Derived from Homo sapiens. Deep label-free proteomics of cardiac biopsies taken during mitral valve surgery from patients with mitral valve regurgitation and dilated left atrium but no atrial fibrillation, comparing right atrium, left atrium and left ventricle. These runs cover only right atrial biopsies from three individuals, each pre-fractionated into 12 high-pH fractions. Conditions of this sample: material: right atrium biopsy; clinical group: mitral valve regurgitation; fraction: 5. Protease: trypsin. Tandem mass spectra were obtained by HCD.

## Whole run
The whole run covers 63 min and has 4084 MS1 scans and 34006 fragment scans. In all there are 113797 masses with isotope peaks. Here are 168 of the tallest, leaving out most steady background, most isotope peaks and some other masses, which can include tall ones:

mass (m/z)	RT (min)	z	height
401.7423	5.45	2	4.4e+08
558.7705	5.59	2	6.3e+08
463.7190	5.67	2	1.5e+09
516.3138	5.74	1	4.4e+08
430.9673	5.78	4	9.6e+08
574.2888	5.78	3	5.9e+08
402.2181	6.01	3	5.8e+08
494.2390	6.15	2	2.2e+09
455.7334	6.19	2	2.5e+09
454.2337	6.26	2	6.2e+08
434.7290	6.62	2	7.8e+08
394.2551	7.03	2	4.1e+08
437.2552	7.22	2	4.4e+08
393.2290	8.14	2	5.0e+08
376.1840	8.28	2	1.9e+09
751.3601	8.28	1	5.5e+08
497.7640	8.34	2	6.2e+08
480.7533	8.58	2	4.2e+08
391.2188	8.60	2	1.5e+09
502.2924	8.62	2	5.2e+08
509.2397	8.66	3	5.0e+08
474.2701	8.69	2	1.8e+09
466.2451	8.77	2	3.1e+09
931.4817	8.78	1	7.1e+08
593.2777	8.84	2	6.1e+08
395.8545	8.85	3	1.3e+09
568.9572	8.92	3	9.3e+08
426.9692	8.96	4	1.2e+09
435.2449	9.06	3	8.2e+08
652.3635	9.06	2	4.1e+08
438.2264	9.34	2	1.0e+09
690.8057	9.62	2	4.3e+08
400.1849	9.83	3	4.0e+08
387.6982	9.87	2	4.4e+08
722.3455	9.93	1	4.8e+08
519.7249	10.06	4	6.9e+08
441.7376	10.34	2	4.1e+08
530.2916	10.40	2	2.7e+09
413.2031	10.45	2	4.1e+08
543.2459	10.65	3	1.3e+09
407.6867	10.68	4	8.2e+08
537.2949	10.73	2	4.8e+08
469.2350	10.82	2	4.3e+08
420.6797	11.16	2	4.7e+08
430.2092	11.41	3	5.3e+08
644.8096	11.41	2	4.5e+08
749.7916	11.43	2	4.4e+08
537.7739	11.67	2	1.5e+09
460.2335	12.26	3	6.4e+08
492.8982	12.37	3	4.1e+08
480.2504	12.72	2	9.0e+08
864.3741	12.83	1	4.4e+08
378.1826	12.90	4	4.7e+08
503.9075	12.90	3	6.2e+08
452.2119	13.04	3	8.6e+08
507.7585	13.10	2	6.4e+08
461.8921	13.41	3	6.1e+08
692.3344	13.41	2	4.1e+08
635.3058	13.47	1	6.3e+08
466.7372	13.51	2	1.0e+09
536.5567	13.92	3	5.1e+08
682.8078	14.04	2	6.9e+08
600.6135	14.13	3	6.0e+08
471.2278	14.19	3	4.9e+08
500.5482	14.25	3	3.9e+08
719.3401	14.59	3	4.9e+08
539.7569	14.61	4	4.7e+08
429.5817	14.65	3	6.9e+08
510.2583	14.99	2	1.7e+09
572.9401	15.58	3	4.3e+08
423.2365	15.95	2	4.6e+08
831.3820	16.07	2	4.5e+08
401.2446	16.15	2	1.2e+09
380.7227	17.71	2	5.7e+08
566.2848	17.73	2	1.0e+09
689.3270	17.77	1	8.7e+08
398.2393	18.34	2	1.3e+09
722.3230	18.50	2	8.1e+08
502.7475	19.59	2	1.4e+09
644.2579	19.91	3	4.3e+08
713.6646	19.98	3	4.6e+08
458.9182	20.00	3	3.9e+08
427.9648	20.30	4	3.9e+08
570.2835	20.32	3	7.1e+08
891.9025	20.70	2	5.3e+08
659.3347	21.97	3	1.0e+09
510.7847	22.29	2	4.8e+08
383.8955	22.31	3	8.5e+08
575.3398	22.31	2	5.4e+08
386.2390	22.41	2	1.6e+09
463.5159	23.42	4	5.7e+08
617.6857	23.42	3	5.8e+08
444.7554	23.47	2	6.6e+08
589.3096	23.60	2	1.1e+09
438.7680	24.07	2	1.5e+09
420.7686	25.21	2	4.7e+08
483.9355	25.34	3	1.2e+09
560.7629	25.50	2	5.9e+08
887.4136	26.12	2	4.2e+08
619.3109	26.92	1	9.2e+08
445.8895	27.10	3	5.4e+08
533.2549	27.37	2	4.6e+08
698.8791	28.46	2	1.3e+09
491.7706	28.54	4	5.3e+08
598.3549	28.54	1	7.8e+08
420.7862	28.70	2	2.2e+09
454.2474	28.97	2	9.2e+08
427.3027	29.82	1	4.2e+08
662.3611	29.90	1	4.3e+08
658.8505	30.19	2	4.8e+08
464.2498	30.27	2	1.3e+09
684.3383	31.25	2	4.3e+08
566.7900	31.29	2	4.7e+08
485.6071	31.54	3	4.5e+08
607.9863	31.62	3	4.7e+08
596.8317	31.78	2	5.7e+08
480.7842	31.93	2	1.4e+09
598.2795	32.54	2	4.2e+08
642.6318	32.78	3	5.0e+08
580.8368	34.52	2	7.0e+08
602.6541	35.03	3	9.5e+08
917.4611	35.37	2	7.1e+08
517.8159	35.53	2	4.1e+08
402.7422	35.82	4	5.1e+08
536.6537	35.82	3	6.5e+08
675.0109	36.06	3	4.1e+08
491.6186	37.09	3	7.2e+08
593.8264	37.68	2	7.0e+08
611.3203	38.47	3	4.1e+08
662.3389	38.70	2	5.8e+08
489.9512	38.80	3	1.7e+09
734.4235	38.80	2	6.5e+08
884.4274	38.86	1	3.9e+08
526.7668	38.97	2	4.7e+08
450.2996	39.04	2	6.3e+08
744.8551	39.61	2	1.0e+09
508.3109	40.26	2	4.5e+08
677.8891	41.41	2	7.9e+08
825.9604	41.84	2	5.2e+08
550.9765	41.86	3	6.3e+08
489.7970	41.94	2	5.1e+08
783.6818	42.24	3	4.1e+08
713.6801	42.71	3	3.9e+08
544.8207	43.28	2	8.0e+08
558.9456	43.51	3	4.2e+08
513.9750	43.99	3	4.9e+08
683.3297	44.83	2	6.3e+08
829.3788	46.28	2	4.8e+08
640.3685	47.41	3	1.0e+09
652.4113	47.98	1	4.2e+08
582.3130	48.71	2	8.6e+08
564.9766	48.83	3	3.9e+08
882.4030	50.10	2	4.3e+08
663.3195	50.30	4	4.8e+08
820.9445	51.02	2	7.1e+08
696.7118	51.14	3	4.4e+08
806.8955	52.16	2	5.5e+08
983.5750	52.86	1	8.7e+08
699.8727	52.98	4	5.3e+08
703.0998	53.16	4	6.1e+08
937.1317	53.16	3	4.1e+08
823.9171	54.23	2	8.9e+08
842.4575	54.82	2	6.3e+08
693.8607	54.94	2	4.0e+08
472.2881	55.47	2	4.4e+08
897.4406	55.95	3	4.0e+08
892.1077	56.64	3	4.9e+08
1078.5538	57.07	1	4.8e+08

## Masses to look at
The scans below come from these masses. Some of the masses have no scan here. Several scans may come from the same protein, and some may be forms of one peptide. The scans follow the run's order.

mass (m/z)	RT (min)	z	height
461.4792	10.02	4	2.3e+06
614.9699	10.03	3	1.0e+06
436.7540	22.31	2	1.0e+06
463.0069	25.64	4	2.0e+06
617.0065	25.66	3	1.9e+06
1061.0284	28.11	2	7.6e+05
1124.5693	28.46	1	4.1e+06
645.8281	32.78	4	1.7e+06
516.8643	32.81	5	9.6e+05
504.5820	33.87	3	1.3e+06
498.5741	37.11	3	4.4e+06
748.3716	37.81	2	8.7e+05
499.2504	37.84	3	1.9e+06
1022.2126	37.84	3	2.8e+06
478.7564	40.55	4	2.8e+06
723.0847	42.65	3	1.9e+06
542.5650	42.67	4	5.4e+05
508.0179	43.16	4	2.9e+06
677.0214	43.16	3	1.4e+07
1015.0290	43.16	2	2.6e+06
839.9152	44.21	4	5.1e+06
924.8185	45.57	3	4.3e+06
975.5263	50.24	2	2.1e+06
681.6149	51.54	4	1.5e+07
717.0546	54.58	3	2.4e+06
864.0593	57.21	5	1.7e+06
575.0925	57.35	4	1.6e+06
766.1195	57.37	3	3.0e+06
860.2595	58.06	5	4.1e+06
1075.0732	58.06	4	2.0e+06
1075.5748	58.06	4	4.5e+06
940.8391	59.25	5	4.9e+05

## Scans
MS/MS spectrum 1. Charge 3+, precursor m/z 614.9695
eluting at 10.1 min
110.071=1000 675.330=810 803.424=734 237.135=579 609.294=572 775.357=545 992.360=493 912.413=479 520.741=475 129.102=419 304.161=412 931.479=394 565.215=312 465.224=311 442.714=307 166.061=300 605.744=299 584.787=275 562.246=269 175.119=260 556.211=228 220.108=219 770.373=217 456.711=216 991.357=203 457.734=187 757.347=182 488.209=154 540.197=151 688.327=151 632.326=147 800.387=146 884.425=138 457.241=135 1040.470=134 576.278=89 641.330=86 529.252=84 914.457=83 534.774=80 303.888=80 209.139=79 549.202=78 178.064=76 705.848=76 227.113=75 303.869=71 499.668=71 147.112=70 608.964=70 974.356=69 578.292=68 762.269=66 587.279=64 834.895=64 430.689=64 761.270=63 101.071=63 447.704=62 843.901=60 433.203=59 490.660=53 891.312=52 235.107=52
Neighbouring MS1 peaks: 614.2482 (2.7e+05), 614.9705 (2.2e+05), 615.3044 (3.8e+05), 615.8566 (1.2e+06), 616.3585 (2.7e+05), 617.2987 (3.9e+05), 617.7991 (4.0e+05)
Proposed sequence: SRDEVTSHQKLEEER, 99%
From: CAP-Gly domain-containing linker protein 1 (CLIP1, P30622)
Fragment ions: {"101.071": "imm. Q", "110.071": "imm. H", "175.119": "y1", "227.113": "b2-NH3", "304.161": "y2", "433.203": "y3", "447.704": "b8-H2O^2", "456.711": "b8^2", "457.241": "y7-H2O^2", "457.734": "y7-NH3^2", "488.209": "b4", "520.741": "b9^2", "534.774": "y8^2", "562.246": "y4", "576.278": "b10-NH3^2", "578.292": "y9^2", "584.787": "b10^2", "587.279": "b5", "608.964": "precursor-H2O^3", "609.294": "precursor-NH3^3", "632.326": "b11-H2O^2", "641.330": "b11^2", "675.330": "y5", "688.327": "b6", "705.848": "b12^2", "757.347": "b7-H2O", "770.373": "b13^2", "775.357": "b7", "800.387": "y13^2", "803.424": "y6", "834.895": "b14^2", "884.425": "a8", "912.413": "b8", "914.457": "y7-NH3", "931.479": "y7", "1040.470": "b9"}

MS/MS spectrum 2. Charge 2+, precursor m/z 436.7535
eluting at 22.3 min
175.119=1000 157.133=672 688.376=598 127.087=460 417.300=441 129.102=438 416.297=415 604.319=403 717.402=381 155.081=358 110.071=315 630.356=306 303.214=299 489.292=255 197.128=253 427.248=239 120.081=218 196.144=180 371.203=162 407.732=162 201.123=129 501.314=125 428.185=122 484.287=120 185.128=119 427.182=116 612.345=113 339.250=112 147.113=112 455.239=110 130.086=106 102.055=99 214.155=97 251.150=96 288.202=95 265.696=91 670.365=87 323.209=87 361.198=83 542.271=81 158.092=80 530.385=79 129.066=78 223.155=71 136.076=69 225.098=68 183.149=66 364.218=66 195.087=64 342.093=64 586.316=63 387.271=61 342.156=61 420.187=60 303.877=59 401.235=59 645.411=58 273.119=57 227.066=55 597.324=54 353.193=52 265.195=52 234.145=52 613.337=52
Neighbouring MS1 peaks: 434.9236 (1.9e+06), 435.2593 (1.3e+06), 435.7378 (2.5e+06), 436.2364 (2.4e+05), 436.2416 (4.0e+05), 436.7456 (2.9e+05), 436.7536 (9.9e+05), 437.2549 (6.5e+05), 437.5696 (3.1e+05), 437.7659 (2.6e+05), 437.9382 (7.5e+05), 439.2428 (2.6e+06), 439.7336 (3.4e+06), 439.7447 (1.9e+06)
Proposed sequence: ALGFLHSK, 90%
From: Integrator complex subunit 12 (INTS12, Q96CB8)
Fragment ions: {"110.071": "imm. H", "120.081": "imm. F", "129.102": "y1-H2O", "130.086": "y1-NH3", "147.113": "y1", "157.133": "a2", "185.128": "b2", "214.155": "a3", "234.145": "y2", "353.193": "y3-H2O", "371.203": "y3", "401.235": "y7^2", "455.239": "internal GFLH", "484.287": "y4", "670.365": "y6-H2O", "688.376": "y6"}

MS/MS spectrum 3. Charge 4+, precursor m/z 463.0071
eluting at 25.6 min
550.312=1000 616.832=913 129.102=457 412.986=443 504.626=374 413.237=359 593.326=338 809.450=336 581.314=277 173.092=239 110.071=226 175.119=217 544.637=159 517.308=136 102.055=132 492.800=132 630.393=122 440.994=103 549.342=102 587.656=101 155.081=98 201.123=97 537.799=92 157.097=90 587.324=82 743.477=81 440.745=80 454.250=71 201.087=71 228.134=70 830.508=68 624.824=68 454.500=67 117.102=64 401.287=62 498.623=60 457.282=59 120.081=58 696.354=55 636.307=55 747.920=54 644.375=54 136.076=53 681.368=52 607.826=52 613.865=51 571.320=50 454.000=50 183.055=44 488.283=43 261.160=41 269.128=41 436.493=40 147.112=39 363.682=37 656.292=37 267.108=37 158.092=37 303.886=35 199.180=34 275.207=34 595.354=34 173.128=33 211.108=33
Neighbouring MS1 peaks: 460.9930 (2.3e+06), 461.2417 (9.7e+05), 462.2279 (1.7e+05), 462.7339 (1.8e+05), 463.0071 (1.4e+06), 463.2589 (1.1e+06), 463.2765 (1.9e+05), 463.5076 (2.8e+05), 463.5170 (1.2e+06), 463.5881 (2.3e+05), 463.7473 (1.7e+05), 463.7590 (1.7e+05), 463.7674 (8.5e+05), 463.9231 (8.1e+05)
Proposed sequence: AEHERELALRNELIR, 99%
From: Spectrin beta chain, non-erythrocytic 1 (SPTBN1, Q01082)
Fragment ions: {"102.055": "imm. E", "110.071": "imm. H", "158.092": "y1-NH3", "173.092": "a2", "175.119": "y1", "201.087": "b2", "401.287": "y3", "412.986": "y13^4", "413.237": "y13^4 isotope", "457.282": "y7^2", "492.800": "y8^2", "504.626": "y12^3", "549.342": "y9^2", "550.312": "y13^3", "593.326": "y14^3", "613.865": "y10^2", "644.375": "y5", "747.920": "y12-NH3^2"}
Likely interfering peptide: VQLLHSQNTSLINQKK (4+, m/z 463.52): y1 147.112, b2 228.134, y2 275.207, y4 517.308, y5 630.393, y6 743.477, y7 830.508

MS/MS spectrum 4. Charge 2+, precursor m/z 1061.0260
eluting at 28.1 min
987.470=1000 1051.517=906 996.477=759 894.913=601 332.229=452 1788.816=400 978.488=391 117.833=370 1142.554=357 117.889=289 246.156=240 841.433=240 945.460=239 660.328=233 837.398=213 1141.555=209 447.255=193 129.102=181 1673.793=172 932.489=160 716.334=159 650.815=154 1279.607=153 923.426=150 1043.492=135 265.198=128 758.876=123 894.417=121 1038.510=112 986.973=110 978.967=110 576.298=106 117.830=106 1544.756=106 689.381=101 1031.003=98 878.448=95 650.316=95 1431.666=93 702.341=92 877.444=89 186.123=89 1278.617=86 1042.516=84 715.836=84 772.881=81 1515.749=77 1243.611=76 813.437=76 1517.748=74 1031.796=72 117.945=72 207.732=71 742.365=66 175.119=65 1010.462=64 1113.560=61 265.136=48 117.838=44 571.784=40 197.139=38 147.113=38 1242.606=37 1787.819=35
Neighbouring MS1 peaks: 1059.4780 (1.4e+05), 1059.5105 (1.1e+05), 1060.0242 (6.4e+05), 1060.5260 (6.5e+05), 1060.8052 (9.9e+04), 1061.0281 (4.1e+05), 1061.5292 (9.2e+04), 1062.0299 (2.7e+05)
Proposed sequence: not identified

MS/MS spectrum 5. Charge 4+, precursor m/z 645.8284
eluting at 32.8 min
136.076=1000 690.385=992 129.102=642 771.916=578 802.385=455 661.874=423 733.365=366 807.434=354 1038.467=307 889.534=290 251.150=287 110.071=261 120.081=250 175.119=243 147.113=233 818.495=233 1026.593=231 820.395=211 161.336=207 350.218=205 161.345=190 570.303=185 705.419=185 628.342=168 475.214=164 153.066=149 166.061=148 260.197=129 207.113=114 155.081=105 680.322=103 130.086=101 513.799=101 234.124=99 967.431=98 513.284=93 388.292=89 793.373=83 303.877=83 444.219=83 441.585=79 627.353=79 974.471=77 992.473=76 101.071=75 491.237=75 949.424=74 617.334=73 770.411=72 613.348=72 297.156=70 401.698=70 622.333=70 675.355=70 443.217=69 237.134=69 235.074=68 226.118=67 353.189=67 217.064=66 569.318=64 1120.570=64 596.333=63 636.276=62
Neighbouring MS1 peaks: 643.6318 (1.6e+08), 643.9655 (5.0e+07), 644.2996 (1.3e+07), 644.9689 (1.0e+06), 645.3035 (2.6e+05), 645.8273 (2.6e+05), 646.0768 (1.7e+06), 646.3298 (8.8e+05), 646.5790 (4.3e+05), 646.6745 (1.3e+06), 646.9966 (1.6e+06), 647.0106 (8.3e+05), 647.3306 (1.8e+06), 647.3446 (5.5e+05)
Proposed sequence: IHVYGYSM(+15.99)AYGPAQHAISTEKIK, 99%
From: 14 kDa phosphohistidine phosphatase (PHPT1, Q9NRX4)
Fragment ions: {"101.071": "imm. Q", "110.071": "imm. H", "129.102": "y1-H2O", "130.086": "y1-NH3", "136.076": "imm. Y", "147.113": "y1", "155.081": "internal GP", "217.064": "internal SM(+15.99)-H2O", "226.118": "internal GPA", "235.074": "internal SM(+15.99)", "237.134": "internal HV", "251.150": "b2", "260.197": "y2", "297.156": "internal PAQ", "350.218": "b3", "388.292": "y3", "401.698": "b7-H2O^2", "441.585": "y12^3", "475.214": "b8-H2O^2", "513.284": "b4", "513.799": "y9^2", "569.318": "y10-NH3^2", "570.303": "b5", "613.348": "y11^2", "661.874": "y12^2", "690.385": "y13^2", "705.419": "y6", "733.365": "b6", "771.916": "y14^2", "802.385": "b7-H2O", "807.434": "y15^2", "818.495": "y7", "820.395": "b7", "889.534": "y8", "949.424": "b8-H2O", "967.431": "b8", "974.471": "b9-CH4SO", "1026.593": "y9", "1038.467": "b9"}

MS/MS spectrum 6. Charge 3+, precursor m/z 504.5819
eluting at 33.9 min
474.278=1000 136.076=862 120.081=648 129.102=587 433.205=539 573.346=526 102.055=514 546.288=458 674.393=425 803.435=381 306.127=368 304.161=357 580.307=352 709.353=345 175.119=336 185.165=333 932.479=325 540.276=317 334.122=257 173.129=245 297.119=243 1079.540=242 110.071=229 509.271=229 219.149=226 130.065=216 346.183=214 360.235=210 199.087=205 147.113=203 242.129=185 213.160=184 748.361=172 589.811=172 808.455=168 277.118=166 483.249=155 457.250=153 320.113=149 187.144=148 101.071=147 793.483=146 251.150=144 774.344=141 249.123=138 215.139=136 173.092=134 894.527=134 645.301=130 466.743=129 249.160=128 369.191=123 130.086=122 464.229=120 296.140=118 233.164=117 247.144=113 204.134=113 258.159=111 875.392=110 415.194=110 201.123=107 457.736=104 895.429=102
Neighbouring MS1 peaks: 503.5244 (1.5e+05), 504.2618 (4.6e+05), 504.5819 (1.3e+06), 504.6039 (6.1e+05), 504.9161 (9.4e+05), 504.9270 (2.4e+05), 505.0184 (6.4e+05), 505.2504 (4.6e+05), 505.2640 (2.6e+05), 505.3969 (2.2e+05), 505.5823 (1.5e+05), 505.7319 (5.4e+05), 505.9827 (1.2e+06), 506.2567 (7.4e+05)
Proposed sequence: M(+15.99)WVFEETVNGRK, 99%
From: Glycerol-3-phosphate dehydrogenase 1-like protein (GPD1L, Q8N335)
Fragment ions: {"102.055": "imm. E", "120.081": "imm. F", "129.102": "y1-H2O", "130.086": "y1-NH3", "147.113": "y1", "306.127": "a2", "334.122": "b2", "360.235": "y3", "369.191": "b3-CH4SO", "457.250": "y4-NH3", "457.736": "y8-H2O^2", "466.743": "y8^2", "474.278": "y4", "483.249": "precursor-CH4SO^3", "540.276": "y9^2", "573.346": "y5", "589.811": "y10^2", "645.301": "b5-CH4SO", "674.393": "y6", "774.344": "b6-CH4SO", "803.435": "y7", "875.392": "b7-CH4SO", "932.479": "y8", "1079.540": "y9"}

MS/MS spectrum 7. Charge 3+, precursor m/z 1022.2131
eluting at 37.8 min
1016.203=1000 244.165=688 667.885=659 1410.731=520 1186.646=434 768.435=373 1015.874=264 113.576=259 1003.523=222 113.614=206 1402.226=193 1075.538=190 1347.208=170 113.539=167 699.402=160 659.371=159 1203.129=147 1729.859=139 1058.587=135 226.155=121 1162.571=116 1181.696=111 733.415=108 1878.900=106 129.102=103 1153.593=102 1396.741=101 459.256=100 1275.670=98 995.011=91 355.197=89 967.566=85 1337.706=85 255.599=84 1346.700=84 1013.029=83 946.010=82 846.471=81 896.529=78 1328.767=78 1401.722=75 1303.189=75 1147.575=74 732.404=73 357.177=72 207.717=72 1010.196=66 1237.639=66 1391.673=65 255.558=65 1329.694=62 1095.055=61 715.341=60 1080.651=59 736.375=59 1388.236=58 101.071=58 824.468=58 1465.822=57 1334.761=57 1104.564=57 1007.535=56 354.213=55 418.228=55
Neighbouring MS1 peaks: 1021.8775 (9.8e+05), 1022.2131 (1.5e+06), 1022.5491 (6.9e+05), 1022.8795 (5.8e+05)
Proposed sequence: QKNRPNRLIVDEAINEDNSVVSLSQPK at M+1, 90%
From: Transitional endoplasmic reticulum ATPase (VCP, P55072)
Fragment ions: {"101.071": "a1", "129.102": "y1-H2O", "226.155": "y2-H2O", "244.165": "y2", "354.213": "y3-H2O", "355.197": "y3-NH3", "357.177": "internal INE", "459.256": "y4", "659.371": "y6", "667.885": "b11^2", "732.404": "b12^2", "824.468": "b14^2", "946.010": "b16^2", "995.011": "b17-NH3^2", "1003.523": "b17^2", "1015.874": "precursor-H2O^3", "1016.203": "precursor-NH3^3", "1058.587": "y10", "1095.055": "b19-H2O^2", "1153.593": "b20^2", "1203.129": "b21^2", "1237.639": "b22-H2O^2", "1303.189": "b23^2", "1334.761": "b11", "1337.706": "b24-H2O^2", "1346.700": "b24^2", "1347.208": "y24^2", "1401.722": "b25-H2O^2", "1402.226": "b25-NH3^2", "1410.731": "b25^2", "1729.859": "y16"}

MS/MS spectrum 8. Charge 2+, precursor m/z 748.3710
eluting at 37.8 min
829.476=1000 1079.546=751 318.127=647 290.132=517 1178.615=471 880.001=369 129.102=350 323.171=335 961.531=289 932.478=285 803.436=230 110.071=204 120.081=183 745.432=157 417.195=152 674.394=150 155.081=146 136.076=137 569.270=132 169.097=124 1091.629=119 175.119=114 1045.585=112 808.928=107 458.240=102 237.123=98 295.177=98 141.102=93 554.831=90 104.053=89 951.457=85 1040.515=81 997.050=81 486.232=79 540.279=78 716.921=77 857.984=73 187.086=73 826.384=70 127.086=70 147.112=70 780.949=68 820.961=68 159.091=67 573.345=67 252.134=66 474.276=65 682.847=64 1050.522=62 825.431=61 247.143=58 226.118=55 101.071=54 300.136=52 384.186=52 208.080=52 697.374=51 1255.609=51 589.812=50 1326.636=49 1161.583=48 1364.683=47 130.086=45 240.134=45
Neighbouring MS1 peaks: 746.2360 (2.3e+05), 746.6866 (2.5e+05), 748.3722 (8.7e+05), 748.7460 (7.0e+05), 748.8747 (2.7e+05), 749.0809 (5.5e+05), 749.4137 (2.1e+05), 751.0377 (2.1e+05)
Compared with scan 6, the neutral mass is about 16.00 Da lighter. Shared peaks include that scan's y4, y5, y6, y7, y8, y9, y9^2 and y10^2. Shifted by that mass: that scan's b2 to 318.127.
Proposed sequence: MWVFEETVNGRK, 99%
From: Glycerol-3-phosphate dehydrogenase 1-like protein (GPD1L, Q8N335)
Fragment ions: {"104.053": "imm. M", "120.081": "imm. F", "129.102": "y1-H2O", "130.086": "y1-NH3", "147.112": "y1", "159.091": "imm. W", "247.143": "internal VF", "290.132": "a2", "318.127": "b2", "417.195": "b3", "474.276": "y4", "540.279": "y9^2", "573.345": "y5", "589.812": "y10^2", "674.394": "y6", "682.847": "y11^2", "803.436": "y7", "932.478": "y8", "1079.546": "y9", "1161.583": "y10-NH3", "1178.615": "y10", "1364.683": "y11"}

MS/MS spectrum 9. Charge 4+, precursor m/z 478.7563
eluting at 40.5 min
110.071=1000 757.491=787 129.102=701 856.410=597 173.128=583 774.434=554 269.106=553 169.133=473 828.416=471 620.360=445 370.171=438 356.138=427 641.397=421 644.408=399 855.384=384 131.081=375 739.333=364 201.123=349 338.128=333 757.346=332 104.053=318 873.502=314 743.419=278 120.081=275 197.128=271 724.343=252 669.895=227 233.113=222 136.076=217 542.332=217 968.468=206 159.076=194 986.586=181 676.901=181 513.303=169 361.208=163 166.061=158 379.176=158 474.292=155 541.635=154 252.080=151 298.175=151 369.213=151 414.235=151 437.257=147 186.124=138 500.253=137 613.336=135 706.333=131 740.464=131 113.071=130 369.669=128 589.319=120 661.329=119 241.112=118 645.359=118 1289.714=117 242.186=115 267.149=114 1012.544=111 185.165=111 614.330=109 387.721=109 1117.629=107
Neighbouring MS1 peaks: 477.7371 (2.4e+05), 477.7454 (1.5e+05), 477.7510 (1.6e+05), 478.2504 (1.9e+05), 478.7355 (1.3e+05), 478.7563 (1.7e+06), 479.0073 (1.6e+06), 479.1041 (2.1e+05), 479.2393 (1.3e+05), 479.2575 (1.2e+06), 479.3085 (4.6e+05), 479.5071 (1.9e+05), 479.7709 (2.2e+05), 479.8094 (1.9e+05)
Proposed sequence: ASMHPVTAMLVGKDLKVD, 99%
From: Leukotriene A-4 hydrolase (LTA4H, P09960)
Fragment ions: {"104.053": "imm. M", "110.071": "imm. H", "131.081": "a2", "159.076": "b2", "233.113": "y2", "298.175": "internal PVT", "338.128": "internal SMH-H2O", "356.138": "internal SMH", "361.208": "y3", "369.213": "internal PVTA", "387.721": "y7^2", "414.235": "internal GKDL", "437.257": "y8^2", "474.292": "y4", "500.253": "internal PVTAM", "541.635": "y15^3", "589.319": "y5", "613.336": "internal PVTAML", "614.330": "y17^3", "645.359": "y12^2", "706.333": "b7-H2O", "724.343": "b7", "743.419": "y14^2", "774.434": "y7", "873.502": "y8", "986.586": "y9", "1117.629": "y10", "1289.714": "y12"}

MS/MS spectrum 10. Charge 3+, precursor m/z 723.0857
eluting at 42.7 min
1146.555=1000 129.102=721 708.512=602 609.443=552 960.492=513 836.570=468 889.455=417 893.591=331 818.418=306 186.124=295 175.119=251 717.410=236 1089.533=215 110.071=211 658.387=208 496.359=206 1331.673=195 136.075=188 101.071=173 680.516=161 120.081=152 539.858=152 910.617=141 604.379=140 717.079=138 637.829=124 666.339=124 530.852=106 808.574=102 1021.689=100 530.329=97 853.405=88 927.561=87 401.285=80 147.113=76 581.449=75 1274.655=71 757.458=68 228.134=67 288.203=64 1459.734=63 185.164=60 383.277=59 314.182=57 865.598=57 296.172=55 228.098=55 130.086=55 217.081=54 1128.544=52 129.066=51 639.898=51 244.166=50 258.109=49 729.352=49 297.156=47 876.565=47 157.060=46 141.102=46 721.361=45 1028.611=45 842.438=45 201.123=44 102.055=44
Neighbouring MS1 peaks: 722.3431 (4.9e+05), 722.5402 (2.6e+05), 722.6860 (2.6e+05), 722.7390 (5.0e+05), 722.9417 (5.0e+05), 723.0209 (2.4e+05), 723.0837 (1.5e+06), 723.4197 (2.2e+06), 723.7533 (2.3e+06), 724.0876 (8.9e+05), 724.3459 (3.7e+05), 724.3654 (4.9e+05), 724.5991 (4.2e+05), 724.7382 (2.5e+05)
Proposed sequence: RLLLLVQGKGEAAC(+57.02)QELLR, 99%
From: Nucleolar protein 3 (NOL3, O60936)
Fragment ions: {"101.071": "imm. Q", "102.055": "imm. E", "175.119": "y1", "186.124": "internal GK", "228.134": "internal VQ", "258.109": "internal QE", "288.203": "y2", "314.182": "internal QGK", "383.277": "b3", "401.285": "y3", "496.359": "b4", "530.329": "y4", "530.852": "b10-H2O^2", "539.858": "b10^2", "581.449": "a5", "604.379": "b11^2", "609.443": "b5", "637.829": "y11^2", "639.898": "b12^2", "658.387": "y5", "666.339": "y12^2", "680.516": "a6", "708.512": "b6", "717.079": "precursor-H2O^3", "717.410": "precursor-NH3^3", "721.361": "y13-H2O^2", "808.574": "a7", "818.418": "y6", "836.570": "b7", "865.598": "a8", "876.565": "b8-NH3", "889.455": "y7", "893.591": "b8", "960.492": "y8", "1021.689": "b9", "1089.533": "y9", "1128.544": "y10-H2O", "1146.555": "y10", "1274.655": "y11", "1331.673": "y12", "1459.734": "y13"}

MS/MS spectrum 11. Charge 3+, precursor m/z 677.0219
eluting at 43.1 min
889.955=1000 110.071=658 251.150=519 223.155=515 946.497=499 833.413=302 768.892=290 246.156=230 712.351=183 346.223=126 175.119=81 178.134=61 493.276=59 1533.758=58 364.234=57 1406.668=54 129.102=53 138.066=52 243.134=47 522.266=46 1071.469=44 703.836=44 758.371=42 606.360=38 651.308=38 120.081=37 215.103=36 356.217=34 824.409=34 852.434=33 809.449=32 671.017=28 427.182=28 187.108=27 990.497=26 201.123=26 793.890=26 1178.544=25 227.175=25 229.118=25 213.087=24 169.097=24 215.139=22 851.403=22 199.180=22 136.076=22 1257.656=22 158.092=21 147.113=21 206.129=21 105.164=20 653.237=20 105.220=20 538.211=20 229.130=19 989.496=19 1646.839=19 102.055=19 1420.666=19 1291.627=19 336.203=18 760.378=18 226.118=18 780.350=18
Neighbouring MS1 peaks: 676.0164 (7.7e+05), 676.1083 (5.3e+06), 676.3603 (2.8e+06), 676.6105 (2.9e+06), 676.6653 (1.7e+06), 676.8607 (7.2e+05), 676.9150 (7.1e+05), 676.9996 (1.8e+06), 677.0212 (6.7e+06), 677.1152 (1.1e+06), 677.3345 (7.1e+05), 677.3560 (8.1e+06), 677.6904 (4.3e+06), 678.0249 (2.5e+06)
Proposed sequence: HLIEIPVRYQEEFEAR, 99%
From: Heat shock protein beta-3 (HSPB3, Q12988)
Fragment ions: {"102.055": "imm. E", "110.071": "imm. H", "120.081": "imm. F", "136.076": "imm. Y", "158.092": "y1-NH3", "175.119": "y1", "199.180": "internal LI-CO", "215.139": "internal IE-CO", "223.155": "a2", "227.175": "internal LI", "229.130": "y2-NH3", "243.134": "internal IE", "246.156": "y2", "251.150": "b2", "346.223": "b3-H2O", "356.217": "internal LIE", "364.234": "b3", "493.276": "b4", "522.266": "y4", "606.360": "b5", "651.308": "y5", "671.017": "precursor-H2O^3", "703.836": "y11-NH3^2", "712.351": "y11^2", "760.378": "y12-NH3^2", "768.892": "y12^2", "780.350": "y6", "824.409": "y13-H2O^2", "833.413": "y13^2", "889.955": "y14^2", "946.497": "y15^2", "1071.469": "y8", "1406.668": "y11-NH3"}

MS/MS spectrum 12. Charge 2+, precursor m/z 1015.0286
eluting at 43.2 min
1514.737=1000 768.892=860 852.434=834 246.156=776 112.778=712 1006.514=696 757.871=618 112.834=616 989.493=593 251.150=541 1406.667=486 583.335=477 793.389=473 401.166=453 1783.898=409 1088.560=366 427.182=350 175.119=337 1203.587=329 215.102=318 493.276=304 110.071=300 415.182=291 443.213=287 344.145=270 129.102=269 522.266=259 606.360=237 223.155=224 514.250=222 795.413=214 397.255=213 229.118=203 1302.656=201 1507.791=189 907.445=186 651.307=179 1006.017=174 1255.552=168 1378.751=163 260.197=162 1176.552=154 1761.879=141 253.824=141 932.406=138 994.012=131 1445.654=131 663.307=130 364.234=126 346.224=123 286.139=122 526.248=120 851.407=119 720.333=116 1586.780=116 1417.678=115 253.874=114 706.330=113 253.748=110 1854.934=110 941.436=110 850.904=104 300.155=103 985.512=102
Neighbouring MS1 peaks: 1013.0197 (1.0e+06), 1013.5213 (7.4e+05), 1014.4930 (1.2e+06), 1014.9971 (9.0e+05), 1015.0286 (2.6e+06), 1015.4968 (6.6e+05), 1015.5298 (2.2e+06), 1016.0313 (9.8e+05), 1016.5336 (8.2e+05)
Same neutral mass as scan 11, at another charge and at about the same time. The peaks in common include that scan's b3, b4, b5, y1, y2, y4, y5 and y12^2.
Proposed sequence: HLIEIPVRYQEEFEAR, 99%
From: Heat shock protein beta-3 (HSPB3, Q12988)
Fragment ions: {"110.071": "imm. H", "175.119": "y1", "223.155": "a2", "246.156": "y2", "251.150": "b2", "346.224": "b3-H2O", "364.234": "b3", "493.276": "b4", "522.266": "y4", "606.360": "b5", "651.307": "y5", "768.892": "y12^2", "1006.017": "precursor-H2O^2", "1006.514": "precursor-NH3^2", "1378.751": "b11", "1406.667": "y11-NH3", "1507.791": "b12", "1761.879": "y14-NH3", "1783.898": "b14", "1854.934": "b15"}
Likely interfering peptide: VDIDAPDVDVHGPDWHLK (2+, m/z 1014.49): b2 215.102, y2 260.197, y3 397.255, b4 443.213, b5 514.250, y4 583.335, y6 795.413, y7 852.434, y8 989.493, y9 1088.560, b11 1176.552, y10 1203.587, y11 1302.656, y12 1417.678, b14 1445.654, y13 1514.737

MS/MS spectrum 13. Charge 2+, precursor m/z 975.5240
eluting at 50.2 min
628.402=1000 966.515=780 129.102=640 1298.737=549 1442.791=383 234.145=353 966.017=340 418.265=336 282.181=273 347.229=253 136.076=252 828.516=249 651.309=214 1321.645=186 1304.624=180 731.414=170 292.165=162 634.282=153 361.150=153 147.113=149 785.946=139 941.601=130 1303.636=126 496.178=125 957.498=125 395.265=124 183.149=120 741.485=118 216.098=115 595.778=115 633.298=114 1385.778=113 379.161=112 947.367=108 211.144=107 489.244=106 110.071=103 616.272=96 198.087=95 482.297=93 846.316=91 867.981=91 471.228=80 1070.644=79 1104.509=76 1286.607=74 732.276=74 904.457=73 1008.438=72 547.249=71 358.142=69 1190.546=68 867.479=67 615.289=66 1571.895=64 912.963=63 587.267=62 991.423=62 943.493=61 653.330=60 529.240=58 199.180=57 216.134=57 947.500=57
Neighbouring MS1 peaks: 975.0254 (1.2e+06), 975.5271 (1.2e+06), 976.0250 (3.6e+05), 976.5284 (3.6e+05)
Proposed sequence: QSYKGSPMEISLPIALSK at M+1, 99%
From: Leukotriene A-4 hydrolase (LTA4H, P09960)
Fragment ions: {"129.102": "y1-H2O", "136.076": "imm. Y", "147.113": "y1", "183.149": "internal LP-CO", "198.087": "b2-H2O", "211.144": "internal LP", "216.098": "b2", "216.134": "y2-H2O", "234.145": "y2", "282.181": "internal PIA", "292.165": "internal YK", "347.229": "y3", "358.142": "internal PME", "361.150": "b3-H2O", "379.161": "b3", "395.265": "internal LPIA", "418.265": "y4", "471.228": "internal PMEI", "482.297": "internal PIALS", "489.244": "b4-H2O", "547.249": "b5-NH3", "595.778": "b11-H2O^2", "628.402": "y6", "633.298": "b6-H2O", "634.282": "b6-NH3", "651.309": "b6", "741.485": "y7", "785.946": "y15^2", "828.516": "y8", "867.479": "y16^2", "867.981": "y16^2 isotope", "941.601": "y9", "966.017": "precursor-H2O^2", "966.515": "precursor-NH3^2", "991.423": "b9-NH3", "1008.438": "b9", "1070.644": "y10", "1104.509": "b10-NH3", "1190.546": "b11-H2O", "1298.737": "y12", "1303.636": "b12-H2O", "1304.624": "b12-NH3", "1321.645": "b12", "1385.778": "y13", "1442.791": "y14"}

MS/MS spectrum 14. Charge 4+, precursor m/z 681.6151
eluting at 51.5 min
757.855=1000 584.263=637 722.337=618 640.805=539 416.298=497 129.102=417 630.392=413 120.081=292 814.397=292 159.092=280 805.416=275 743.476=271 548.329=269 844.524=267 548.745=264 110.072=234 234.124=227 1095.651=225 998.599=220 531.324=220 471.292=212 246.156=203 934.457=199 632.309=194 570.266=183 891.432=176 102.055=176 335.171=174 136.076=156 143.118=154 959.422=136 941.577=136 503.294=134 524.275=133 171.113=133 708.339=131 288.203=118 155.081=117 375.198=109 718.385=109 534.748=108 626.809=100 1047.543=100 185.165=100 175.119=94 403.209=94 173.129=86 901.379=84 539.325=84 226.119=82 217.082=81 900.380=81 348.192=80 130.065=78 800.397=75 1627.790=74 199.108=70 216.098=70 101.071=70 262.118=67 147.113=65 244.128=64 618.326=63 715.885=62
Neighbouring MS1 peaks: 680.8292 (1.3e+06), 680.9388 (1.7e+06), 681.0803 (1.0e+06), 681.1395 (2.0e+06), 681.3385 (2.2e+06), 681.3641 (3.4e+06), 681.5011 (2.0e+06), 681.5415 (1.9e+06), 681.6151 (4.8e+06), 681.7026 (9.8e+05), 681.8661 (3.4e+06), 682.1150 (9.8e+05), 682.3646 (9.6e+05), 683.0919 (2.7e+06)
Proposed sequence: GLEDC(+57.02)RLDHALYALPGPTIVDLRK at M+1, 99%
From: Heat shock protein beta-3 (HSPB3, Q12988)
Fragment ions: {"102.055": "imm. E", "110.072": "imm. H", "129.102": "y1-H2O", "136.076": "imm. Y", "143.118": "a2", "147.113": "y1", "155.081": "internal PG", "171.113": "b2", "199.108": "internal PT", "348.192": "internal ALY", "416.298": "y3", "471.292": "y8^2", "531.324": "y4", "539.325": "y10-H2O^2", "548.329": "y10^2", "548.745": "b9^2", "584.263": "b10^2", "630.392": "y5", "640.805": "b11^2", "722.337": "b12^2", "743.476": "y6", "757.855": "b13^2", "814.397": "b14^2", "844.524": "y7", "891.432": "b16^2", "941.577": "y8", "959.422": "b8", "998.599": "y9", "1095.651": "y10", "1627.790": "b14"}

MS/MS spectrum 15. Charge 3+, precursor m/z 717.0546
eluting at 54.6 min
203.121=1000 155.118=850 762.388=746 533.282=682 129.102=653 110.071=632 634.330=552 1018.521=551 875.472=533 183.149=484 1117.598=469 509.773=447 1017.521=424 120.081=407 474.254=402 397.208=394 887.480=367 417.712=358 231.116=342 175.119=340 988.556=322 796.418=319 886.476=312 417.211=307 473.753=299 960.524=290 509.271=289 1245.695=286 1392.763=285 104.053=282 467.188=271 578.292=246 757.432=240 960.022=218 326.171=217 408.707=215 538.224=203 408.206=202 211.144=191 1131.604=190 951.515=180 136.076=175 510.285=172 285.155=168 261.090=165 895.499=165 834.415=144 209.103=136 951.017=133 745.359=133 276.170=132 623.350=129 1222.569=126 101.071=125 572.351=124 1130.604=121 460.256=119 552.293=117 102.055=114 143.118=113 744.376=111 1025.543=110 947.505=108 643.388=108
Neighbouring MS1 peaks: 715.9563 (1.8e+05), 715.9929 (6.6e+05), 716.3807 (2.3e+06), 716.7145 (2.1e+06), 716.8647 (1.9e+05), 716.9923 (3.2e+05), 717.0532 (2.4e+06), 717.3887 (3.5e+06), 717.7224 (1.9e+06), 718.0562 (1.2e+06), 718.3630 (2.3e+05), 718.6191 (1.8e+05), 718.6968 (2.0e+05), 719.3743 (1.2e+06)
Proposed sequence: VMENGLLFKELLQTPNFR, 99%
From: Glycerol-3-phosphate dehydrogenase 1-like protein (GPD1L, Q8N335)
Fragment ions: {"101.071": "imm. Q", "102.055": "imm. E", "104.053": "imm. M", "120.081": "imm. F", "175.119": "y1", "203.121": "a2", "231.116": "b2", "285.155": "internal NGL", "533.282": "y4", "623.350": "y10^2", "634.330": "y5", "744.376": "y6-H2O", "745.359": "y6-NH3", "762.388": "y6", "875.472": "y7", "895.499": "y15^2", "951.017": "y16-H2O^2", "951.515": "y16-NH3^2", "960.022": "y16^2", "960.524": "y16^2 isotope", "988.556": "y8", "1025.543": "y17^2", "1117.598": "y9", "1245.695": "y10", "1392.763": "y11"}

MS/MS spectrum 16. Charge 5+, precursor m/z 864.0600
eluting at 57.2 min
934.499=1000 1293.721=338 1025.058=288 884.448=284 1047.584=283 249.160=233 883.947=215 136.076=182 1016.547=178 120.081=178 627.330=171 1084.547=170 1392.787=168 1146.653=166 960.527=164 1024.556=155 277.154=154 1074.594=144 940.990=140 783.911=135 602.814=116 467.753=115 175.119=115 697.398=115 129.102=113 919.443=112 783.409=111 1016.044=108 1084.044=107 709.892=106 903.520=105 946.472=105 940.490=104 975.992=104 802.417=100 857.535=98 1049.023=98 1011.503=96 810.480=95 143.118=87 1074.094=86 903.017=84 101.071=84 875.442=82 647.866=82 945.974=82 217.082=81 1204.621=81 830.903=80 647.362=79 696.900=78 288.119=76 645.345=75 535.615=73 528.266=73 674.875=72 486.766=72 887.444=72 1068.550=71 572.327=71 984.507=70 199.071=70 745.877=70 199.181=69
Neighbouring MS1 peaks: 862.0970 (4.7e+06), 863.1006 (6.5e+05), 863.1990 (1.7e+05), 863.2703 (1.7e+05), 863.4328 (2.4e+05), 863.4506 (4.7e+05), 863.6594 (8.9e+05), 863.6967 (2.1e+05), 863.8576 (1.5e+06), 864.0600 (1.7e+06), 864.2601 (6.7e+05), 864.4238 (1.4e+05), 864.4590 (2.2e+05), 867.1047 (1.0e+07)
Proposed sequence: YLPGHKLPENVVAM(+15.99)SNLSEAVQDADLLVFVIPHQFIHR at M+3, 85% / YLP(+15.99)GHKLPENVVAMSNLSEAVQDADLLVFVIPHQFIHR at M+3, 5%
From: Glycerol-3-phosphate dehydrogenase 1-like protein (GPD1L, Q8N335)
Fragment ions (first sequence): {"101.071": "imm. Q", "120.081": "imm. F", "136.076": "imm. Y", "175.119": "y1", "199.071": "internal SE-H2O", "217.082": "internal SE", "249.160": "a2", "277.154": "b2", "288.119": "internal SEA", "467.753": "y7^2", "572.327": "y4", "627.330": "b17^3", "647.362": "y10^2", "647.866": "y10^2 isotope", "696.900": "y11^2", "697.398": "y11^2 isotope", "709.892": "b13^2", "783.409": "b14^2", "783.911": "b14^2 isotope", "875.442": "b16-NH3^2", "883.947": "b16^2", "884.448": "b16^2 isotope", "903.017": "y15^2", "903.520": "y15^2 isotope", "934.499": "y7", "940.490": "b17^2", "940.990": "b17^2 isotope", "960.527": "y16^2", "1016.044": "y17-NH3^2", "1016.547": "y17-NH3^2 isotope", "1024.556": "y17^2", "1025.058": "y17^2 isotope", "1047.584": "y8", "1074.094": "y18^2", "1074.594": "y18^2 isotope", "1084.044": "b20^2", "1084.547": "b20^2 isotope", "1146.653": "y9", "1293.721": "y10", "1392.787": "y11"}

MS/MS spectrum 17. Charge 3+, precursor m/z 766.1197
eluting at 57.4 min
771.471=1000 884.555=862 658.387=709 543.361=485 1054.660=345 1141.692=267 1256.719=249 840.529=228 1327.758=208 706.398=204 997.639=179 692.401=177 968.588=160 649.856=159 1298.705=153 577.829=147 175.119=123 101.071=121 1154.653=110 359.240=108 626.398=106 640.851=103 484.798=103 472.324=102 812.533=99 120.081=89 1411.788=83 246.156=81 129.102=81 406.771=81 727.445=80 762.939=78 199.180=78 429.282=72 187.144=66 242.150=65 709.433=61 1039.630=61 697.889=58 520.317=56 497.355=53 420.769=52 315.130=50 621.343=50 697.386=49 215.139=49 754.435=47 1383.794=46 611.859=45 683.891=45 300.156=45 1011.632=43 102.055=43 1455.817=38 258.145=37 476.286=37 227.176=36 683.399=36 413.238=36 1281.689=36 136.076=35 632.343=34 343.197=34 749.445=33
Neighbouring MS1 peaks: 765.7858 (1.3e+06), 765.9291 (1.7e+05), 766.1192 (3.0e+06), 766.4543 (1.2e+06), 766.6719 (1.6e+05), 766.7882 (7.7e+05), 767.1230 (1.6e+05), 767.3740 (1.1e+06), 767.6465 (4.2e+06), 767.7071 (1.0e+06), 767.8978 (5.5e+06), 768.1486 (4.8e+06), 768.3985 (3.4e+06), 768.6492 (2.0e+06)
Proposed sequence: KRLVETLQADSGLLLDALLAR at M+1, 99%
From: Nucleolar protein 3 (NOL3, O60936)
Fragment ions: {"101.071": "imm. Q", "102.055": "imm. E", "175.119": "y1", "187.144": "internal TL-CO", "199.180": "internal LL-CO", "215.139": "internal TL", "227.176": "internal LL", "242.150": "internal LQ", "246.156": "y2", "258.145": "internal SGL", "300.156": "internal LDA", "315.130": "internal QAD", "343.197": "internal TLQ", "359.240": "y3", "413.238": "internal LLDA", "420.769": "b7^2", "472.324": "y4", "476.286": "b8-NH3^2", "484.798": "b8^2", "497.355": "b4", "520.317": "b9^2", "543.361": "y5", "577.829": "b10^2", "621.343": "b11^2", "626.398": "b5", "640.851": "b12-H2O^2", "649.856": "b12^2", "658.387": "y6", "697.386": "b13-H2O^2", "697.889": "b13-NH3^2", "706.398": "b13^2", "709.433": "b6-H2O", "727.445": "b6", "762.939": "b14^2", "771.471": "y7", "812.533": "a7", "840.529": "b7", "884.555": "y8", "968.588": "b8", "997.639": "y9", "1011.632": "a9", "1039.630": "b9", "1054.660": "y10", "1141.692": "y11", "1154.653": "b10", "1256.719": "y12", "1281.689": "b12-NH3", "1298.705": "b12", "1327.758": "y13", "1383.794": "a13", "1411.788": "b13", "1455.817": "y14"}

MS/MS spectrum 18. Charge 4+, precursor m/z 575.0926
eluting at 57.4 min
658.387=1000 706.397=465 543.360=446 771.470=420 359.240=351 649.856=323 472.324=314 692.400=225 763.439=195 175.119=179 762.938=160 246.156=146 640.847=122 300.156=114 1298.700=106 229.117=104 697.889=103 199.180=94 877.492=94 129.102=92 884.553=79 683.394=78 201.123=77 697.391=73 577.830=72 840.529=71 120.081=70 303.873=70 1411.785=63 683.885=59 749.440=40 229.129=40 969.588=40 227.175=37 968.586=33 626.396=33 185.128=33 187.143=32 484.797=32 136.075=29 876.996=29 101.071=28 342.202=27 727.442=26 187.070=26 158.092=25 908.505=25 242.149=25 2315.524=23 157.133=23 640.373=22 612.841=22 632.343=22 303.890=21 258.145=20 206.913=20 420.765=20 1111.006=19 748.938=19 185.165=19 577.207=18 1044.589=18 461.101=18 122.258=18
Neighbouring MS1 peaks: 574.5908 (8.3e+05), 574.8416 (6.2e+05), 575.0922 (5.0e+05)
Proposed sequence: KRLVETLQADSGLLLDALLAR at M+2, 99%
From: Nucleolar protein 3 (NOL3, O60936)
Fragment ions: {"101.071": "imm. Q", "157.133": "internal AL-CO", "158.092": "y1-NH3", "175.119": "y1", "185.128": "internal AL", "187.070": "internal AD", "199.180": "internal LL-CO", "201.123": "internal VE-CO", "227.175": "internal LL", "229.117": "internal VE", "229.129": "y2-NH3", "242.149": "internal LQ", "246.156": "y2", "258.145": "internal SGL", "300.156": "internal LDA", "342.202": "internal LVE", "359.240": "y3", "420.765": "b7^2", "472.324": "y4", "484.797": "b8^2", "543.360": "y5", "577.830": "b10^2", "626.396": "b5", "640.373": "y6-H2O", "640.847": "b12-H2O^2", "649.856": "b12^2", "658.387": "y6", "697.391": "b13-H2O^2", "697.889": "b13-NH3^2", "706.397": "b13^2", "727.442": "b6", "762.938": "b14^2", "763.439": "b14^2 isotope", "771.470": "y7", "840.529": "b7", "876.996": "b16^2", "877.492": "b16^2 isotope", "884.553": "y8", "968.586": "b8", "969.588": "b8 isotope", "1298.700": "b12", "1411.785": "b13"}

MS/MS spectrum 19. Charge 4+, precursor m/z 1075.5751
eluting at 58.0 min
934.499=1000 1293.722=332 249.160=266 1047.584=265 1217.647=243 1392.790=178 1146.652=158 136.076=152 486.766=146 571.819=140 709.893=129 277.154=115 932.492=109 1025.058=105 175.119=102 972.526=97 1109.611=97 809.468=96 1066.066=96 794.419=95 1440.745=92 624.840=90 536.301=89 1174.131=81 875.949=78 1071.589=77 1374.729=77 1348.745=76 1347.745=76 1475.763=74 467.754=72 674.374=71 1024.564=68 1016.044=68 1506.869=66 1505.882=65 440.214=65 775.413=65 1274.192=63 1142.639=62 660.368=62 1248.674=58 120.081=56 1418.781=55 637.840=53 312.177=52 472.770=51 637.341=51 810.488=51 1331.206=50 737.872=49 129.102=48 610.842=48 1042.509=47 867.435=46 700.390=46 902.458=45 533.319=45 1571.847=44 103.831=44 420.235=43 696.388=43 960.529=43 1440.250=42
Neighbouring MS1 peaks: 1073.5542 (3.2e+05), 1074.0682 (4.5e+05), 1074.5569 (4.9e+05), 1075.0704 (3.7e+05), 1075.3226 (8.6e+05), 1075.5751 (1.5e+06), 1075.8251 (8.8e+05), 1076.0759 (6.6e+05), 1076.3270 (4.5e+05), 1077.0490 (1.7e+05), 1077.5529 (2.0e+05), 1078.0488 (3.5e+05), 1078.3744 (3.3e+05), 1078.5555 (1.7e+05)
Proposed sequence: YLPGHKLPENVVAMSNLSEAVQDADLLVFVIPHQFIHR at M+2, 99%
From: Glycerol-3-phosphate dehydrogenase 1-like protein (GPD1L, Q8N335)
Fragment ions: {"120.081": "imm. F", "136.076": "imm. Y", "175.119": "y1", "249.160": "a2", "277.154": "b2", "312.177": "y2", "420.235": "internal PGHK", "440.214": "internal PENV", "467.754": "y7^2", "533.319": "internal PGHKL", "624.840": "b11^2", "674.374": "b12^2", "696.388": "b6", "700.390": "y5", "709.893": "b13^2", "775.413": "b14^2", "809.468": "b7", "867.435": "b16-NH3^2", "875.949": "b16^2", "932.492": "b17^2", "934.499": "y7", "960.529": "y16^2", "1016.044": "y17-NH3^2", "1024.564": "y17^2", "1025.058": "y17^2 isotope", "1047.584": "y8", "1109.611": "y19^2", "1146.652": "y9", "1174.131": "y20^2", "1217.647": "y21^2", "1248.674": "b11", "1274.192": "y22^2", "1293.722": "y10", "1331.206": "y23^2", "1347.745": "b12", "1348.745": "b12 isotope", "1374.729": "y24^2", "1392.790": "y11", "1418.781": "b13", "1440.250": "y25^2", "1440.745": "y25^2 isotope", "1475.763": "y26^2", "1505.882": "y12"}

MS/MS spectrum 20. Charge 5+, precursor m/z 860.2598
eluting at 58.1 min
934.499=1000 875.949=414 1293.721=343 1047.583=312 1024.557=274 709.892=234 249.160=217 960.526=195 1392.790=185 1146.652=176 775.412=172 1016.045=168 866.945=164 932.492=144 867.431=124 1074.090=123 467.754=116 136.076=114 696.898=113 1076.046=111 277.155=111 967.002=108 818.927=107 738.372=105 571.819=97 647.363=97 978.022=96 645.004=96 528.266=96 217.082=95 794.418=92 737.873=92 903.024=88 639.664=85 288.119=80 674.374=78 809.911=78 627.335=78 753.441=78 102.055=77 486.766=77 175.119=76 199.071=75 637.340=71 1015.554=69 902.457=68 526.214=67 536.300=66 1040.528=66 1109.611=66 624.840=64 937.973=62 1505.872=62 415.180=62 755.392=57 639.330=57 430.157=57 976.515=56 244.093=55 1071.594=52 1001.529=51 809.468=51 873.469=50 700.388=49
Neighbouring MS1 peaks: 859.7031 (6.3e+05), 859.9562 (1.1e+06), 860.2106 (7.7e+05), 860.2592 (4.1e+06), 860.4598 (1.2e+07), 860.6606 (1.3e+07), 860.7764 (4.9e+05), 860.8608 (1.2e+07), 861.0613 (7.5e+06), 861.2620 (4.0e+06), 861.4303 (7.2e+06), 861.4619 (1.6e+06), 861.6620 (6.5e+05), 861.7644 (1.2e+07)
Proposed sequence: YLPGHKLPENVVAMSNLSEAVQDADLLVFVIPHQFIHR, 99%
From: Glycerol-3-phosphate dehydrogenase 1-like protein (GPD1L, Q8N335)
Fragment ions: {"102.055": "imm. E", "136.076": "imm. Y", "175.119": "y1", "199.071": "internal SE-H2O", "217.082": "internal SE", "244.093": "internal EN", "249.160": "a2", "277.155": "b2", "288.119": "internal SEA", "415.180": "internal DADL", "430.157": "internal QDAD", "467.754": "y7^2", "624.840": "b11^2", "647.363": "y10^2", "674.374": "b12^2", "696.898": "y11^2", "700.388": "y5", "709.892": "b13^2", "753.441": "y12^2", "775.412": "b14^2", "809.468": "b7", "818.927": "b15^2", "866.945": "b16-H2O^2", "867.431": "b16-NH3^2", "875.949": "b16^2", "932.492": "b17^2", "934.499": "y7", "960.526": "y16^2", "967.002": "b18-H2O^2", "1015.554": "y17-H2O^2", "1016.045": "y17-NH3^2", "1024.557": "y17^2", "1040.528": "b19^2", "1047.583": "y8", "1074.090": "y18^2", "1076.046": "b20^2", "1109.611": "y19^2", "1146.652": "y9", "1293.721": "y10", "1392.790": "y11", "1505.872": "y12"}

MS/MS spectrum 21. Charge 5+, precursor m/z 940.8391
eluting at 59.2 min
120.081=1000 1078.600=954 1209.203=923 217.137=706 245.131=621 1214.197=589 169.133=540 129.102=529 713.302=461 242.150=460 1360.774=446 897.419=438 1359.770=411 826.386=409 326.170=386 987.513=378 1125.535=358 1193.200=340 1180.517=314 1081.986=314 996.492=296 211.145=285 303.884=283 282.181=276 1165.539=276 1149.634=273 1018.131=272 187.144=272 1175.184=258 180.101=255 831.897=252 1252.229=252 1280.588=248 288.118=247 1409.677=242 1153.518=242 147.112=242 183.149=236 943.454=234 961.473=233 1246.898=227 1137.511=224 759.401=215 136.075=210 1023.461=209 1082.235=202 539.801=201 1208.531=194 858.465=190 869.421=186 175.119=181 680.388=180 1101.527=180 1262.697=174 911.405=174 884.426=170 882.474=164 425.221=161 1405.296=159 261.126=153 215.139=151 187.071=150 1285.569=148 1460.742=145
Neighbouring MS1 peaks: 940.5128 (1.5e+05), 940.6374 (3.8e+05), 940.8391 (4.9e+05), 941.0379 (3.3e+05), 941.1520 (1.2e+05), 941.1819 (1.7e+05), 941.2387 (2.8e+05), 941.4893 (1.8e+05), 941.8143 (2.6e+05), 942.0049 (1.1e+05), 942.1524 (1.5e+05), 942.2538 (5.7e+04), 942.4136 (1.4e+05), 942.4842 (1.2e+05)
Proposed sequence: unidentified
Some peaks fit a peptide that may have been co-isolated: IVAFADAAVEPIDFPIAPVYAASMVLK (3+, m/z 940.18): y1 147.112, b8 759.401, y8 882.474, b10 987.513, y10 1078.600, y11 1149.634, y13 1359.770

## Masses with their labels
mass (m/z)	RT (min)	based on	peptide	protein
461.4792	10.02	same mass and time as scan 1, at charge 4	SRDEVTSHQKLEEER	CLIP1
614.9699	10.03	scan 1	SRDEVTSHQKLEEER	CLIP1
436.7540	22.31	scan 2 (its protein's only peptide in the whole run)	ALGFLHSK	INTS12 (rests on one peptide)
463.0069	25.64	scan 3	AEHERELALRNELIR	SPTBN1
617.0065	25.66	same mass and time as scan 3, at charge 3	AEHERELALRNELIR	SPTBN1
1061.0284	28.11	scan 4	no label	-
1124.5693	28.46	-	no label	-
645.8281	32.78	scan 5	IHVYGYSM(+15.99)AYGPAQHAISTEKIK	PHPT1
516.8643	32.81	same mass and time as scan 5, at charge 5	IHVYGYSM(+15.99)AYGPAQHAISTEKIK	PHPT1
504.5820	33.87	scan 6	M(+15.99)WVFEETVNGRK	GPD1L
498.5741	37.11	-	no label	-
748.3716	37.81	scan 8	MWVFEETVNGRK	GPD1L
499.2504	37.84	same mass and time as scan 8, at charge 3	MWVFEETVNGRK	GPD1L
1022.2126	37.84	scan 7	QKNRPNRLIVDEAINEDNSVVSLSQPK at M+1	VCP
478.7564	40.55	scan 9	ASMHPVTAMLVGKDLKVD	LTA4H
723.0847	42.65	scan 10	RLLLLVQGKGEAAC(+57.02)QELLR	NOL3
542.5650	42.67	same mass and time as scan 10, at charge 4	RLLLLVQGKGEAAC(+57.02)QELLR	NOL3
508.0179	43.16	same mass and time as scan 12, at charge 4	HLIEIPVRYQEEFEAR	HSPB3
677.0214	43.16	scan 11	HLIEIPVRYQEEFEAR	HSPB3
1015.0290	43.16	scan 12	HLIEIPVRYQEEFEAR	HSPB3
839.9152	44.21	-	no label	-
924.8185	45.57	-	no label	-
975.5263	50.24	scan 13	QSYKGSPMEISLPIALSK at M+1	LTA4H
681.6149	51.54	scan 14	GLEDC(+57.02)RLDHALYALPGPTIVDLRK at M+1	HSPB3
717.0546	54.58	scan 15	VMENGLLFKELLQTPNFR	GPD1L
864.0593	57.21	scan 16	YLPGHKLPENVVAM(+15.99)SNLSEAVQDADLLVFVIPHQFIHR at M+3 (site uncertain)	GPD1L
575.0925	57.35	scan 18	KRLVETLQADSGLLLDALLAR at M+2	NOL3
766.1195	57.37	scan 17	KRLVETLQADSGLLLDALLAR at M+1	NOL3
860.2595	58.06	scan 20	YLPGHKLPENVVAMSNLSEAVQDADLLVFVIPHQFIHR	GPD1L
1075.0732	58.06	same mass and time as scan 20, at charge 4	YLPGHKLPENVVAMSNLSEAVQDADLLVFVIPHQFIHR	GPD1L
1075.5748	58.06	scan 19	YLPGHKLPENVVAMSNLSEAVQDADLLVFVIPHQFIHR at M+2	GPD1L
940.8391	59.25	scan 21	no label	-

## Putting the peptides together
- Scans 6, 8, 15, 16, 19 and 20: 3 peptides of Glycerol-3-phosphate dehydrogenase 1-like protein (GPD1L, Q8N335). These scans cover residues 40-51, 65-102 and 172-189 of its 351 residues.
- Scans 9 and 13: 2 peptides of Leukotriene A-4 hydrolase (LTA4H, P09960). These scans cover residues 80-97 and 594-611 of its 611 residues.
- Scans 10, 17 and 18: 2 peptides of Nucleolar protein 3 (NOL3, O60936). These scans cover residues 17-37 and 60-78 of its 208 residues.
- Scans 11, 12 and 14: 2 peptides of Heat shock protein beta-3 (HSPB3, Q12988). These scans cover residues 8-47 of its 150 residues.